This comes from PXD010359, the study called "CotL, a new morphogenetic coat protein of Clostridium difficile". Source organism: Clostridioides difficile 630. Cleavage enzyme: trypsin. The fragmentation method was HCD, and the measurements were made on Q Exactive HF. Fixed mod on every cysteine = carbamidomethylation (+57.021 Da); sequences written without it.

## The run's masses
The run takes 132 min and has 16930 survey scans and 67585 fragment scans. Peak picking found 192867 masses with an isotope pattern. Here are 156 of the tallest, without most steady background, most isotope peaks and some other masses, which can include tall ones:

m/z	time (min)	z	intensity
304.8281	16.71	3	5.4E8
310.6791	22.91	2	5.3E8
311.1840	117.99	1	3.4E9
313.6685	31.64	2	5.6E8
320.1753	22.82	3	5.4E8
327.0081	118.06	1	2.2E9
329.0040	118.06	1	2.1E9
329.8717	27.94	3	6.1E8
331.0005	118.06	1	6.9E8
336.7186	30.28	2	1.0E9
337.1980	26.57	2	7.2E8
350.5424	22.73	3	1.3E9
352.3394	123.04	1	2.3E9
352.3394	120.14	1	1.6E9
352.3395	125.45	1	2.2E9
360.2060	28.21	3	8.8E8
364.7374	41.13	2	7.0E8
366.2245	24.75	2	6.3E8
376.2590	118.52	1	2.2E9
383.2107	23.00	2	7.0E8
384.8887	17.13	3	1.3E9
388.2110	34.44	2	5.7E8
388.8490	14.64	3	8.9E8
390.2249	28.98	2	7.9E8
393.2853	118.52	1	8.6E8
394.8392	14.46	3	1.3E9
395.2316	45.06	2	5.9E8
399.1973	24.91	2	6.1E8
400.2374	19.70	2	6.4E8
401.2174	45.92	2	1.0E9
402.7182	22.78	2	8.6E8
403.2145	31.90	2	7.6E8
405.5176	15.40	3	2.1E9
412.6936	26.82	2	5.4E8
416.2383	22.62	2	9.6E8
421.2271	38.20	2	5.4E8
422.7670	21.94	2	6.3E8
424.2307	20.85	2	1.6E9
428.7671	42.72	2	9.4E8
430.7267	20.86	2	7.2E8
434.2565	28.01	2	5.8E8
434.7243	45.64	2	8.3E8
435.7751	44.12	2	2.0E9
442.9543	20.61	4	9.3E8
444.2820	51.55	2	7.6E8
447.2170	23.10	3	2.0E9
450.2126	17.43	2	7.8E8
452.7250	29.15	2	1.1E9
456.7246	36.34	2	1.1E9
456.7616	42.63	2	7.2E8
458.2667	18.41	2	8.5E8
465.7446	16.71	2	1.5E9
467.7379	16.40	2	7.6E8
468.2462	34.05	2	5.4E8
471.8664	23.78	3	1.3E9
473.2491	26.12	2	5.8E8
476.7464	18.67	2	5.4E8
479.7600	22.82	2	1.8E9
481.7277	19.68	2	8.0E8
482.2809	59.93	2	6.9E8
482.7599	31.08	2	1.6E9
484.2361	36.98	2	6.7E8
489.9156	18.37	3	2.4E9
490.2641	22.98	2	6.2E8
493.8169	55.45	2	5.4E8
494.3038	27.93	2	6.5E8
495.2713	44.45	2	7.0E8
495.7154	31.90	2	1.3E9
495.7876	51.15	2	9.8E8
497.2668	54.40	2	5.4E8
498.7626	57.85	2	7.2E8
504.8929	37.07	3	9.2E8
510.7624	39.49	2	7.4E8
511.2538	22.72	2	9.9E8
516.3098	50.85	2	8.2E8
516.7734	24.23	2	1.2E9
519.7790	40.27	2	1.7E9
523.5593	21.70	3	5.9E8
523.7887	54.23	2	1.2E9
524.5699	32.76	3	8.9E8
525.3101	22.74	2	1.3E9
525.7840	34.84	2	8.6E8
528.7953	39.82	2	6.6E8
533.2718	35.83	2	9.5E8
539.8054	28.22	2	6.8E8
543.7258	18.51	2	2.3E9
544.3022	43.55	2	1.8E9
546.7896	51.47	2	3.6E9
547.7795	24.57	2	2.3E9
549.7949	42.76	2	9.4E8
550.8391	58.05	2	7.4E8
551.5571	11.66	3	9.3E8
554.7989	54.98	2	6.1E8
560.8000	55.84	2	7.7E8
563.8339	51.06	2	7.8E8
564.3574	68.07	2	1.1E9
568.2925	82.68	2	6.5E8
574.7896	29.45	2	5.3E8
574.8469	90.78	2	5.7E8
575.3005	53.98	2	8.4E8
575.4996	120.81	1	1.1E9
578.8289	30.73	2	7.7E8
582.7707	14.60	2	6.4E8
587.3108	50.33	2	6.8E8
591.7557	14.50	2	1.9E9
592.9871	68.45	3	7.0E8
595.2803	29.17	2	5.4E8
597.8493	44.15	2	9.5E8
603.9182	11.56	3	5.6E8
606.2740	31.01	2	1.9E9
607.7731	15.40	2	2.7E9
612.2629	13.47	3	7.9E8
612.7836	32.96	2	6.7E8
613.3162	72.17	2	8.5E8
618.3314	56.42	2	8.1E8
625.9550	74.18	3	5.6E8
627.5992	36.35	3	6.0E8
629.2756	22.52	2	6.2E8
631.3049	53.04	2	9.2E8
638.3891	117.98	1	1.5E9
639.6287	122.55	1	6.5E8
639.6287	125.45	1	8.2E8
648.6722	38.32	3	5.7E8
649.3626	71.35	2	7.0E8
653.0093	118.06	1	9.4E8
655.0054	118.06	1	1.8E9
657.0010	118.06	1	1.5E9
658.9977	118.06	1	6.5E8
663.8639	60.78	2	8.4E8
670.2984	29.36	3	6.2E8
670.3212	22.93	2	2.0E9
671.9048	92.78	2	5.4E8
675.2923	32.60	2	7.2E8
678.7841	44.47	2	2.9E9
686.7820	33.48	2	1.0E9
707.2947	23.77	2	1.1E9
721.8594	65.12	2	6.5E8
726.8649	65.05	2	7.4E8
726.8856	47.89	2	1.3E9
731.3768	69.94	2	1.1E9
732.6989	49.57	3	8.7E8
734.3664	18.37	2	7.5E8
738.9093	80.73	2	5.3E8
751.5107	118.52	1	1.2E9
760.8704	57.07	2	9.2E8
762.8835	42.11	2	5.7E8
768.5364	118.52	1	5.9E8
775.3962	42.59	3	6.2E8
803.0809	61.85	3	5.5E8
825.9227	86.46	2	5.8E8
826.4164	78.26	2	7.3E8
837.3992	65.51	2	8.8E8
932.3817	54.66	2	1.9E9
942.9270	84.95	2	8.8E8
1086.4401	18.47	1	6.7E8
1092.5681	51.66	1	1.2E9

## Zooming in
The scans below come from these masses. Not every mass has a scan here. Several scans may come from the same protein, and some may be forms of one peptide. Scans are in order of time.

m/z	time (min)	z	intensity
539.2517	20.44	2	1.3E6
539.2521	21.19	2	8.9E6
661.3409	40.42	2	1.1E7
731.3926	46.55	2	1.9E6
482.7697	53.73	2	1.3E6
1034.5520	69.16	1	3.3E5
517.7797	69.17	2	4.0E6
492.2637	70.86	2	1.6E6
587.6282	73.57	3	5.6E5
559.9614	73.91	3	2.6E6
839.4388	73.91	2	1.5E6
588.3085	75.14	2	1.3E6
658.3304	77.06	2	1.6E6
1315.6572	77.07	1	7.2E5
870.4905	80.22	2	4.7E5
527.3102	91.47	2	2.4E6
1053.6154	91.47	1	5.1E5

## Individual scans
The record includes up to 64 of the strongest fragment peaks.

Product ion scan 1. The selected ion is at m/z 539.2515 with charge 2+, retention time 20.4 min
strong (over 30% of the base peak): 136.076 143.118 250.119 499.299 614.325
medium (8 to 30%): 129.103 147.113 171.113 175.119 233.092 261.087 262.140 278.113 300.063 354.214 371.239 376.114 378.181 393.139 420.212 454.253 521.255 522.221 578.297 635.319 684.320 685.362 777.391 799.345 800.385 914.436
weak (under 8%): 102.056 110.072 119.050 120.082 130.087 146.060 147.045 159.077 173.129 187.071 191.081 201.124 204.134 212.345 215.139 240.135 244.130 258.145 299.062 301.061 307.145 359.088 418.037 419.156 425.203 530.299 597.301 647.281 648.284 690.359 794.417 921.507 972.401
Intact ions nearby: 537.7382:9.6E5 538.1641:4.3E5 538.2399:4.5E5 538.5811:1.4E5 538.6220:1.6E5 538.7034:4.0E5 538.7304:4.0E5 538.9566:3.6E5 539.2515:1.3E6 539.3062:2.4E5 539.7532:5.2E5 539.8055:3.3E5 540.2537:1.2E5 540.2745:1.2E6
Fragment assignments: 136.076 (imm. Y) | 159.077 (internal DA-CO) | 175.119 (y_1+) | 187.071 (internal DA) | 250.119 (a_2+) | 261.087 (b_2-NH3+) | 278.113 (b_2+) | 354.214 (y_3-NH3+) | 371.239 (y_3+) | 376.114 (b_3-NH3+) | 393.139 (b_3+) | 499.299 (y_5+) | 597.301 (y_6-NH3+) | 614.325 (y_6+) | 685.362 (y_7+) | 800.385 (y_8+) | 914.436 (y_9+)
Putative IDs:
#1 YNDADGAPVR: near certain
Source protein: Enzyme, cyclase family (CD630_19700, Q187T1)

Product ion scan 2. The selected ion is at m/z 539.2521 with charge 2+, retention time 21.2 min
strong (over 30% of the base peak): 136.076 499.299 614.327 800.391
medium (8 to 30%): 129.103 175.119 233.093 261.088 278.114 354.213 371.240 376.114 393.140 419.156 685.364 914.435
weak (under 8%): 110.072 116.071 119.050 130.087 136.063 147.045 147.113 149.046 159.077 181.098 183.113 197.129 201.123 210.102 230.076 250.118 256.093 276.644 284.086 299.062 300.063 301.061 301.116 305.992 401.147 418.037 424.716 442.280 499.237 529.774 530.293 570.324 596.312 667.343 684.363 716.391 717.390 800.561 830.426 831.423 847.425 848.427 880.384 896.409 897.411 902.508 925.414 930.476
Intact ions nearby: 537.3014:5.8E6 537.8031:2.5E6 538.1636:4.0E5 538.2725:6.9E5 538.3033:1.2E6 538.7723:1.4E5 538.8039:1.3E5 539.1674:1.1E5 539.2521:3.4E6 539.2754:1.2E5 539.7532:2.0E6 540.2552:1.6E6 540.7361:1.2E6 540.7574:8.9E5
The same precursor as scan 1. Recurring here: that scan's b_3+, y_1+, y_3+, y_5+, y_6+, y_7+, y_8+ and y_9+.
Fragment assignments: 136.076 (imm. Y) | 175.119 (y_1+) | 197.129 (internal PV) | 230.076 (internal ND) | 250.118 (a_2+) | 261.088 (b_2-NH3+) | 278.114 (b_2+) | 301.116 (internal NDA) | 354.213 (y_3-NH3+) | 371.240 (y_3+) | 376.114 (b_3-NH3+) | 393.140 (b_3+) | 442.280 (y_4+) | 499.299 (y_5+) | 596.312 (y_6-H2O+) | 614.327 (y_6+) | 685.364 (y_7+) | 800.391 (y_8+) | 897.411 (y_9-NH3+) | 914.435 (y_9+)
Putative IDs:
#1 YNDADGAPVR: near certain
Source protein: Enzyme, cyclase family (CD630_19700, Q187T1)

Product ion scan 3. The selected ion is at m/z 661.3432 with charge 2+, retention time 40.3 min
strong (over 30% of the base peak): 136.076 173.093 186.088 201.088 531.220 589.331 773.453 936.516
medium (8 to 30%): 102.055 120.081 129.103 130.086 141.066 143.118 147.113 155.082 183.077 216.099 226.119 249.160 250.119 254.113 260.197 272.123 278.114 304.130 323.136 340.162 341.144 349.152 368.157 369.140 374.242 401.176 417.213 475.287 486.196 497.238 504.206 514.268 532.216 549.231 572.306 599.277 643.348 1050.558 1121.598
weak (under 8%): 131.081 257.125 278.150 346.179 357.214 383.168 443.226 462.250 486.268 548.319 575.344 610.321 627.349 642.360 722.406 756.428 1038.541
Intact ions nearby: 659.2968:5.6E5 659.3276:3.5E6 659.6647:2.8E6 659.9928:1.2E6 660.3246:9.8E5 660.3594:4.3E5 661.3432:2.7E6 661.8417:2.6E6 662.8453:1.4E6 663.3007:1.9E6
Fragment assignments: 102.055 (a_1+) | 129.103 (y_1-H2O+) | 130.086 (y_1-NH3+) | 136.076 (imm. Y) | 147.113 (y_1+) | 173.093 (a_2+) | 183.077 (b_2-H2O+) | 186.088 (internal AN) | 201.088 (b_2+) | 216.099 (internal NT) | 250.119 (internal NY-CO) | 254.113 (b_3-H2O+) | 257.125 (internal AAN) | 260.197 (y_2+) | 272.123 (b_3+) | 278.114 (internal NY) | 349.152 (internal ANY) | 357.214 (y_3-NH3+) | 368.157 (b_4-H2O+) | 369.140 (b_4-NH3+) | 374.242 (y_3+) | 401.176 (internal ANTN) | 443.226 (internal NTNI) | 475.287 (y_4+) | 531.220 (b_5-H2O+) | 549.231 (b_5+) | 572.306 (y_5-NH3+) | 589.331 (y_5+) | 642.360 (y_6-H2O+) | 643.348 (y_6-NH3+) | 756.428 (y_7-NH3+) | 773.453 (y_7+) | 936.516 (y_8+) | 1050.558 (y_9+) | 1121.598 (y_10+)
Putative IDs:
#1 EAANYIANTNIK: near certain
Source protein: Enzyme, cyclase family (CD630_19700, Q187T1)

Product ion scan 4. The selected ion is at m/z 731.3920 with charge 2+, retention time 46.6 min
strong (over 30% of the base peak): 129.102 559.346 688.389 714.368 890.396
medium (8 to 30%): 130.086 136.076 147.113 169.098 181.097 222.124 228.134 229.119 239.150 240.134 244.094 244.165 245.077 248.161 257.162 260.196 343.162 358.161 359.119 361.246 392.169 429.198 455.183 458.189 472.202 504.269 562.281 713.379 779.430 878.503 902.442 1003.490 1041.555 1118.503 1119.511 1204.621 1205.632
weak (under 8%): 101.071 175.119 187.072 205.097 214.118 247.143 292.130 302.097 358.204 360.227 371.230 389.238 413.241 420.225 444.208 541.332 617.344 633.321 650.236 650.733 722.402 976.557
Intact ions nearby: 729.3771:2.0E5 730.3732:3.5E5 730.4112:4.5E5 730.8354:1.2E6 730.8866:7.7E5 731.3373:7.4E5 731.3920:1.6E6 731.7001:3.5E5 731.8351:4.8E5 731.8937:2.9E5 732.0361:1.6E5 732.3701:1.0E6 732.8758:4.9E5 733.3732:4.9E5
Fragment assignments: 101.071 (imm. Q) | 129.102 (y_1-H2O+) | 130.086 (y_1-NH3+) | 136.076 (imm. Y) | 147.113 (y_1+) | 239.150 (b_2-H2O+) | 240.134 (b_2-NH3+) | 248.161 (y_2+) | 257.162 (b_2+) | 361.246 (y_3+) | 413.241 (internal PTLT) | 420.225 (b_3+) | 541.332 (y_5-H2O+) | 559.346 (y_5+) | 722.402 (y_6+) | 779.430 (y_7+) | 878.503 (y_8+) | 902.442 (b_7+) | 1041.555 (y_9+) | 1204.621 (y_10+) | 1205.632 (y_10+ isotope)
Putative IDs:
#1 KQYYVGYPTLTK picked at isotope +1: near certain
Source protein: Enzyme, cyclase family (CD630_19700, Q187T1)

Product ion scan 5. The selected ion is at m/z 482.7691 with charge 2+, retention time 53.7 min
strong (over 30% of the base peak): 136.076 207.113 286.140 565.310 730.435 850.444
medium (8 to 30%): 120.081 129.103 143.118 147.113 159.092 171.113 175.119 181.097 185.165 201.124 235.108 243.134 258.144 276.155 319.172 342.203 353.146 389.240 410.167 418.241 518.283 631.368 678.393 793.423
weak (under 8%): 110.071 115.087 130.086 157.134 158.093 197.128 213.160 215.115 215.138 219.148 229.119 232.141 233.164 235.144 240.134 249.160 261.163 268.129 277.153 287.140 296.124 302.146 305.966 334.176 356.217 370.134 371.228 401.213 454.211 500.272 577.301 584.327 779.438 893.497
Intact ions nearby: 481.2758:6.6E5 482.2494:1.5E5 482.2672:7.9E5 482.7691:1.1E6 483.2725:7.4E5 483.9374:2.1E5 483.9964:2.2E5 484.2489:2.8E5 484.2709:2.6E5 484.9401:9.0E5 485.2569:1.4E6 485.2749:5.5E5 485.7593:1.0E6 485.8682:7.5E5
Fragment assignments: 129.103 (y_1-H2O+) | 130.086 (y_1-NH3+) | 136.076 (imm. Y) | 147.113 (y_1+) | 185.165 (internal VL-CO) | 207.113 (a_2+) | 213.160 (internal VL) | 215.138 (internal LE-CO) | 235.108 (b_2+) | 243.134 (internal LE) | 258.144 (y_2-H2O+) | 276.155 (y_2+) | 334.176 (b_3+) | 342.203 (internal VLE) | 356.217 (internal LEL) | 371.228 (y_3-H2O+) | 389.240 (y_3+) | 500.272 (y_4-H2O+) | 518.283 (y_4+) | 631.368 (y_5+) | 730.435 (y_6+) | 893.497 (y_7+)
Putative IDs:
#1 AYVLELEK: near certain
Source protein: Enzyme, cyclase family (CD630_19700, Q187T1)

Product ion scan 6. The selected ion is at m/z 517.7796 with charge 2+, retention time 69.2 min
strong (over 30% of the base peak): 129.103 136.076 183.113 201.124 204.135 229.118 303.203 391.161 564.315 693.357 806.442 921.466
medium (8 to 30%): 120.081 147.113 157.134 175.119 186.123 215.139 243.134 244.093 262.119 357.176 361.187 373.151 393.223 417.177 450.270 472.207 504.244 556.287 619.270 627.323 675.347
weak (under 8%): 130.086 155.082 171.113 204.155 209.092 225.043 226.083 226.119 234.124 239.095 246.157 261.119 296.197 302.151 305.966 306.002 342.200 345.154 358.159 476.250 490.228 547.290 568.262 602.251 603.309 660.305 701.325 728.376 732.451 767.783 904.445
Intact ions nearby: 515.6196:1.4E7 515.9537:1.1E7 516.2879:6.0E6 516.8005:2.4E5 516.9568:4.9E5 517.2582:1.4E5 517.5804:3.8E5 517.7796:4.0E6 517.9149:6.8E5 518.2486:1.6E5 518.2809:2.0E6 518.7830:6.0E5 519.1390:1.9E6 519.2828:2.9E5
Fragment assignments: 120.081 (imm. F) | 129.103 (y_1-H2O+) | 130.086 (y_1-NH3+) | 147.113 (y_1+) | 186.123 (y_2-H2O+) | 201.124 (a_2+) | 204.135 (y_2+) | 215.139 (internal IE-CO) | 226.083 (internal EN-H2O) | 229.118 (b_2+) | 234.124 (internal NF-CO) | 243.134 (internal IE) | 244.093 (internal EN) | 262.119 (internal NF) | 303.203 (y_3+) | 342.200 (b_3+) | 357.176 (internal IEN) | 358.159 (internal DIE) | 361.187 (internal NFV) | 373.151 (internal ENF-H2O) | 391.161 (internal ENF) | 450.270 (y_4+) | 472.207 (internal DIEN) | 490.228 (internal ENFV) | 504.244 (internal IENF) | 547.290 (y_5-NH3+) | 564.315 (y_5+) | 568.262 (b_5-NH3+) | 675.347 (y_6-H2O+) | 693.357 (y_6+) | 806.442 (y_7+) | 904.445 (y_8-NH3+) | 921.466 (y_8+)
Putative IDs:
#1 LDIENFVGK: near certain
Source protein: Enzyme, cyclase family (CD630_19700, Q187T1)

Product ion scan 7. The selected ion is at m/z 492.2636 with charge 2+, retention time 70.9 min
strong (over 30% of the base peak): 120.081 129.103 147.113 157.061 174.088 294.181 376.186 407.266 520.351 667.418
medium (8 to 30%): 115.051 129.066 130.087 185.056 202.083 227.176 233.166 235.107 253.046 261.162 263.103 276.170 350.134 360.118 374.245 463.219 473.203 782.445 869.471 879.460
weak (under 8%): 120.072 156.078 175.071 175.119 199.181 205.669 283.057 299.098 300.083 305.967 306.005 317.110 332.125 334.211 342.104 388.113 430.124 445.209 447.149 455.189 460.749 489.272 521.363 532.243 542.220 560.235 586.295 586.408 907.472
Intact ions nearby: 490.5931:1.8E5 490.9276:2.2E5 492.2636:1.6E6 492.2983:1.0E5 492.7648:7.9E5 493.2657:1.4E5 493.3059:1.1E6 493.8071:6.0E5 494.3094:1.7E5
Fragment assignments: 120.081 (imm. F) | 129.103 (y_1-H2O+) | 130.087 (y_1-NH3+) | 147.113 (y_1+) | 174.088 (a_2+) | 185.056 (b_2-NH3+) | 199.181 (internal II-CO) | 202.083 (b_2+) | 227.176 (internal II) | 233.166 (internal FI-CO) | 235.107 (internal DF-CO) | 261.162 (internal FI) | 263.103 (internal DF) | 276.170 (y_2-H2O+) | 294.181 (y_2+) | 299.098 (b_3-H2O+) | 300.083 (b_3-NH3+) | 317.110 (b_3+) | 332.125 (internal SDF-H2O) | 334.211 (y_5++) | 350.134 (internal SDF) | 374.245 (internal FII) | 376.186 (internal DFI) | 407.266 (y_3+) | 447.149 (b_4-NH3+) | 463.219 (internal SDFI) | 489.272 (internal DFII) | 520.351 (y_4+) | 560.235 (b_5-NH3+) | 667.418 (y_5+) | 782.445 (y_6+) | 869.471 (y_7+)
Putative IDs:
#1 NSDFIIFK: near certain
Source protein: Enzyme, cyclase family (CD630_19700, Q187T1)

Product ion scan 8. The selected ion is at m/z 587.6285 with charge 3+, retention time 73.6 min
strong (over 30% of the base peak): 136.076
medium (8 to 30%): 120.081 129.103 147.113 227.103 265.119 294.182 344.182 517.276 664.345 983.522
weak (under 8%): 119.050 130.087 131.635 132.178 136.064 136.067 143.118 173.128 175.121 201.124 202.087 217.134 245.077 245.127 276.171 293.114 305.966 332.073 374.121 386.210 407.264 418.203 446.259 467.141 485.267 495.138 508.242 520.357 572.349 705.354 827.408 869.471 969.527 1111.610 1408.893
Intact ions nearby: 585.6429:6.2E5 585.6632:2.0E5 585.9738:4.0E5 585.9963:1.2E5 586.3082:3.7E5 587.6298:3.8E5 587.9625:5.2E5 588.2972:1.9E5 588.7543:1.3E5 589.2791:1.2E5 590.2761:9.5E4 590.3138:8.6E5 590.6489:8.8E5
Against scan 7, this peptide measures about 777.35 Da heavier. Shared peaks include scan 7's y_1+, y_2+, y_3+, y_4+ and y_7+.
Fragment assignments: 120.081 (imm. F) | 129.103 (y_1-H2O+) | 130.087 (y_1-NH3+) | 136.076 (imm. Y) | 147.113 (y_1+) | 245.077 (internal ED) | 265.119 (a_2+) | 276.171 (y_2-H2O+) | 293.114 (b_2+) | 294.182 (y_2+) | 374.121 (internal EDE) | 407.264 (y_3+) | 520.357 (y_4+) | 869.471 (y_7+) | 983.522 (y_8+) | 1111.610 (y_9+)
Putative IDs:
#1 YEDEIKNSDFIIFK: near certain
Source protein: Enzyme, cyclase family (CD630_19700, Q187T1)

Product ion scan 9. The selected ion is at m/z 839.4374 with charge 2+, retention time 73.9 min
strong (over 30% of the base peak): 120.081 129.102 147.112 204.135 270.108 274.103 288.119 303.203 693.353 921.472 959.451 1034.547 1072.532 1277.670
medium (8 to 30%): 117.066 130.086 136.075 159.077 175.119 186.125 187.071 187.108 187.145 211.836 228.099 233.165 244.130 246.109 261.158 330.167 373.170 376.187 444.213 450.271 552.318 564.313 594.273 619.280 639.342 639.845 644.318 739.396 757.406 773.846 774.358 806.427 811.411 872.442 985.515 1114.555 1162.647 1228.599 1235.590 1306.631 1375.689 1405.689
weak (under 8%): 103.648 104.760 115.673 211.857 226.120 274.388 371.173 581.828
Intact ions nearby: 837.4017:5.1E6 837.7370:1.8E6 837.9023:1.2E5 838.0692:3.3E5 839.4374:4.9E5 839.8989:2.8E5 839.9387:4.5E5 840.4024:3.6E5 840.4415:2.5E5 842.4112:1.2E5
Against scan 6, this peptide measures about 643.32 Da heavier. The peaks in common include that scan's y_1+, y_2+, y_3+, y_4+, y_5+, y_6+, y_7+ and y_8+. Shifted by that mass: scan 6's b_2+ to 872.442 (b_8+ here), b_3+ to 985.515 (b_9+ here).
Fragment assignments: 120.081 (imm. F) | 129.102 (y_1-H2O+) | 130.086 (y_1-NH3+) | 147.112 (y_1+) | 159.077 (a_2+) | 186.125 (y_2-H2O+) | 187.071 (b_2+) | 187.108 (y_2-NH3+) | 204.135 (y_2+) | 244.130 (internal DK) | 270.108 (b_3-H2O+) | 288.119 (b_3+) | 303.203 (y_3+) | 330.167 (internal TLD) | 450.271 (y_4+) | 564.313 (y_5+) | 581.828 (y_10++) | 639.342 (y_11++) | 639.845 (y_11++ isotope) | 644.318 (b_6+) | 693.353 (y_6+) | 739.396 (b_7-H2O+) | 757.406 (b_7+) | 806.427 (y_7+) | 872.442 (b_8+) | 921.472 (y_8+) | 985.515 (b_9+) | 1034.547 (y_9+) | 1114.555 (b_10+) | 1162.647 (y_10+) | 1228.599 (b_11+) | 1277.670 (y_11+) | 1375.689 (b_12+)
Putative IDs:
#1 GETLDKLDIENFVGK: near certain
Source protein: Enzyme, cyclase family (CD630_19700, Q187T1)

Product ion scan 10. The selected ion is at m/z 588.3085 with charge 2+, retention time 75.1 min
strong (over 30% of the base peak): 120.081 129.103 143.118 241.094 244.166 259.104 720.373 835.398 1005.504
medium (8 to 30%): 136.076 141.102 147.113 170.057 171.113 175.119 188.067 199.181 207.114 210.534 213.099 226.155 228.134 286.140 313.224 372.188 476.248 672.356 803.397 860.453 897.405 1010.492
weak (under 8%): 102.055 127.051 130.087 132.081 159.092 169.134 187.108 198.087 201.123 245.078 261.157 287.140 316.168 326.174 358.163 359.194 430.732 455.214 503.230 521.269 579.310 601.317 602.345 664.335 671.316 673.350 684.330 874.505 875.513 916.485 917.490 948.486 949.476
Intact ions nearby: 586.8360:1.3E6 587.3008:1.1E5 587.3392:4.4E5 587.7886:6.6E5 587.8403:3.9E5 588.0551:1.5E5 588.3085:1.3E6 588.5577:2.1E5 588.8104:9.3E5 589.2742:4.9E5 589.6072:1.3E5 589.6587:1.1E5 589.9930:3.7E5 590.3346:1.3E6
Fragment assignments: 143.118 (a_2+) | 171.113 (b_2+) | 175.119 (y_1+) | 187.108 (internal SV) | 201.123 (internal LS) | 228.134 (b_3+) | 286.140 (internal GID) | 372.188 (y_3-NH3+) | 476.248 (y_4+) | 720.373 (y_6+) | 835.398 (y_7+) | 948.486 (y_8+) | 1005.504 (y_9+)
Putative IDs:
#1 GIGIDMLSVDR: near certain
Source protein: Enzyme, cyclase family (CD630_19700, Q187T1)

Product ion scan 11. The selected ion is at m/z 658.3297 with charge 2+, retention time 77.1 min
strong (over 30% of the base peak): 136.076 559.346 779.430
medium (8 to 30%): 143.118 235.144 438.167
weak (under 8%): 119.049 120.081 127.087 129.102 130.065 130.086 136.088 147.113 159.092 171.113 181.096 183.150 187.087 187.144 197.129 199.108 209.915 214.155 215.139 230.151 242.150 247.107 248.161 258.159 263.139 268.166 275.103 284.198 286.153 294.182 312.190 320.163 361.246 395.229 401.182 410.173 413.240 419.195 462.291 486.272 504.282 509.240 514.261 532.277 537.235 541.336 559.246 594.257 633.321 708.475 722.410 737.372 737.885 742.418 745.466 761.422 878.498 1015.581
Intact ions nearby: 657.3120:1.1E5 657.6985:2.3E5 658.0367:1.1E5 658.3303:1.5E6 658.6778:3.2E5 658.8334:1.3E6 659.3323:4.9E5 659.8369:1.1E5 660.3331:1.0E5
Fragment assignments: 129.102 (y_1-H2O+) | 130.086 (y_1-NH3+) | 136.076 (imm. Y) | 147.113 (y_1+) | 171.113 (internal PT-CO) | 181.096 (internal PT-H2O) | 187.144 (internal TL-CO) | 197.129 (internal TL-H2O) | 199.108 (internal PT) | 215.139 (internal TL) | 230.151 (y_2-H2O+) | 235.144 (internal YV-CO) | 247.107 (a_2+) | 248.161 (y_2+) | 263.139 (internal YV) | 275.103 (b_2+) | 294.182 (internal PTL-H2O) | 312.190 (internal PTL) | 320.163 (internal YVG) | 361.246 (y_3+) | 410.173 (a_3+) | 413.240 (internal PTLT) | 419.195 (internal GYPT) | 438.167 (b_3+) | 462.291 (y_4+) | 509.240 (a_4+) | 537.235 (b_4+) | 541.336 (y_5-H2O+) | 559.346 (y_5+) | 594.257 (b_5+) | 722.410 (y_6+) | 761.422 (y_7-H2O+) | 779.430 (y_7+) | 878.498 (y_8+)
Putative IDs:
#1 [Gln->pyro-Glu]-QYYVGYPTLTK: near certain
Source protein: Enzyme, cyclase family (CD630_19700, Q187T1)

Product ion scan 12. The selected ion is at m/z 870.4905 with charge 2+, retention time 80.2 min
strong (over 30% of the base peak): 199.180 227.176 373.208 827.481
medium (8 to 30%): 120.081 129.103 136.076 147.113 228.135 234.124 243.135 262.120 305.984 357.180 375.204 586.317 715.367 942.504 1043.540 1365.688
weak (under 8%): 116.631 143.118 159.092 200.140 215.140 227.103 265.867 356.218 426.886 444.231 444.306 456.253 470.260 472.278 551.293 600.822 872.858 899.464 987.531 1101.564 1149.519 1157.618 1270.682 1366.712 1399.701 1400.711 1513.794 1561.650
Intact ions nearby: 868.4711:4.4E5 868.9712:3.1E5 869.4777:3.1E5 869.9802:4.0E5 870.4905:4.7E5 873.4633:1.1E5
Fragment assignments: 129.103 (y_1-H2O+) | 147.113 (y_1+) | 199.180 (a_2+) | 200.140 (internal NL-CO) | 215.140 (internal LT) | 227.103 (internal PE) | 227.176 (b_2+) | 228.135 (internal NL) | 243.135 (internal IE) | 356.218 (internal IIE) | 357.180 (internal IEN) | 373.208 (y_3+) | 470.260 (internal IIEN) | 472.278 (y_4+) | 586.317 (y_5+) | 715.367 (y_6+) | 942.504 (y_8+) | 1043.540 (y_9+) | 1270.682 (y_11+) | 1399.701 (y_12+) | 1400.711 (y_12+ isotope)
Putative IDs:
#1 IIIENLTNLENVPEK picked at isotope +1: very likely
Source protein: Enzyme, cyclase family (CD630_19700, Q187T1)

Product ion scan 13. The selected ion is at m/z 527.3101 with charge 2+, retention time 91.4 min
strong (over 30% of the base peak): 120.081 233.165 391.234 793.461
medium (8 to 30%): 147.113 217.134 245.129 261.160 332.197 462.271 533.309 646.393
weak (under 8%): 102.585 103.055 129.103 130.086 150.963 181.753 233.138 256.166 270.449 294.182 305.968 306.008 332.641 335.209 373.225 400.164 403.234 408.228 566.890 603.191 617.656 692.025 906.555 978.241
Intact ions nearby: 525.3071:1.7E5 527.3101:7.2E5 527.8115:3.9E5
Fragment assignments: 120.081 (imm. F) | 129.103 (y_1-H2O+) | 130.086 (y_1-NH3+) | 147.113 (y_1+) | 217.134 (internal PF-CO) | 233.165 (a_2+) | 245.129 (internal PF) | 256.166 (internal IAA) | 261.160 (b_2+) | 294.182 (y_2+) | 332.197 (internal FIA) | 373.225 (y_3-H2O+) | 391.234 (y_3+) | 403.234 (internal FIAA) | 408.228 (b_3+) | 462.271 (y_4+) | 533.309 (y_5+) | 646.393 (y_6+) | 793.461 (y_7+)
Putative IDs:
#1 FLFIAAPFK: near certain
Source protein: Enzyme, cyclase family (CD630_19700, Q187T1)

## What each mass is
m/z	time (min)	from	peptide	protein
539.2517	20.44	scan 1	YNDADGAPVR	Enzyme, cyclase family (Q187T1)
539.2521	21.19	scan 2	YNDADGAPVR	Enzyme, cyclase family (Q187T1)
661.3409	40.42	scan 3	EAANYIANTNIK	Enzyme, cyclase family (Q187T1)
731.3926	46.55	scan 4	KQYYVGYPTLTK picked at isotope +1	Enzyme, cyclase family (Q187T1)
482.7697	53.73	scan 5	AYVLELEK	Enzyme, cyclase family (Q187T1)
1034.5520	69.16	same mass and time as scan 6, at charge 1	LDIENFVGK	Enzyme, cyclase family (Q187T1)
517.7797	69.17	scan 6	LDIENFVGK	Enzyme, cyclase family (Q187T1)
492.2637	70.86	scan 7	NSDFIIFK	Enzyme, cyclase family (Q187T1)
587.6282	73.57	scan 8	YEDEIKNSDFIIFK	Enzyme, cyclase family (Q187T1)
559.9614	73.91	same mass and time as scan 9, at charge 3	GETLDKLDIENFVGK	Enzyme, cyclase family (Q187T1)
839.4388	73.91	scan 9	GETLDKLDIENFVGK	Enzyme, cyclase family (Q187T1)
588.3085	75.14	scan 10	GIGIDMLSVDR	Enzyme, cyclase family (Q187T1)
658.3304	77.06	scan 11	[Gln->pyro-Glu]-QYYVGYPTLTK	Enzyme, cyclase family (Q187T1)
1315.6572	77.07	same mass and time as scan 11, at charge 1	[Gln->pyro-Glu]-QYYVGYPTLTK	Enzyme, cyclase family (Q187T1)
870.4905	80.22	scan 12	IIIENLTNLENVPEK picked at isotope +1	Enzyme, cyclase family (Q187T1)
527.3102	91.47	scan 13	FLFIAAPFK	Enzyme, cyclase family (Q187T1)
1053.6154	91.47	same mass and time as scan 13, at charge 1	FLFIAAPFK	Enzyme, cyclase family (Q187T1)

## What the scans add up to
- Scans 1, 2, 3, 4, 5, 6, 7, 8, 9, 10, 11, 12 and 13: 12 peptides of Enzyme, cyclase family (CD630_19700, Q187T1). These scans cover residues 61-83, 96-109, 119-153 and 171-204 of its 210 residues.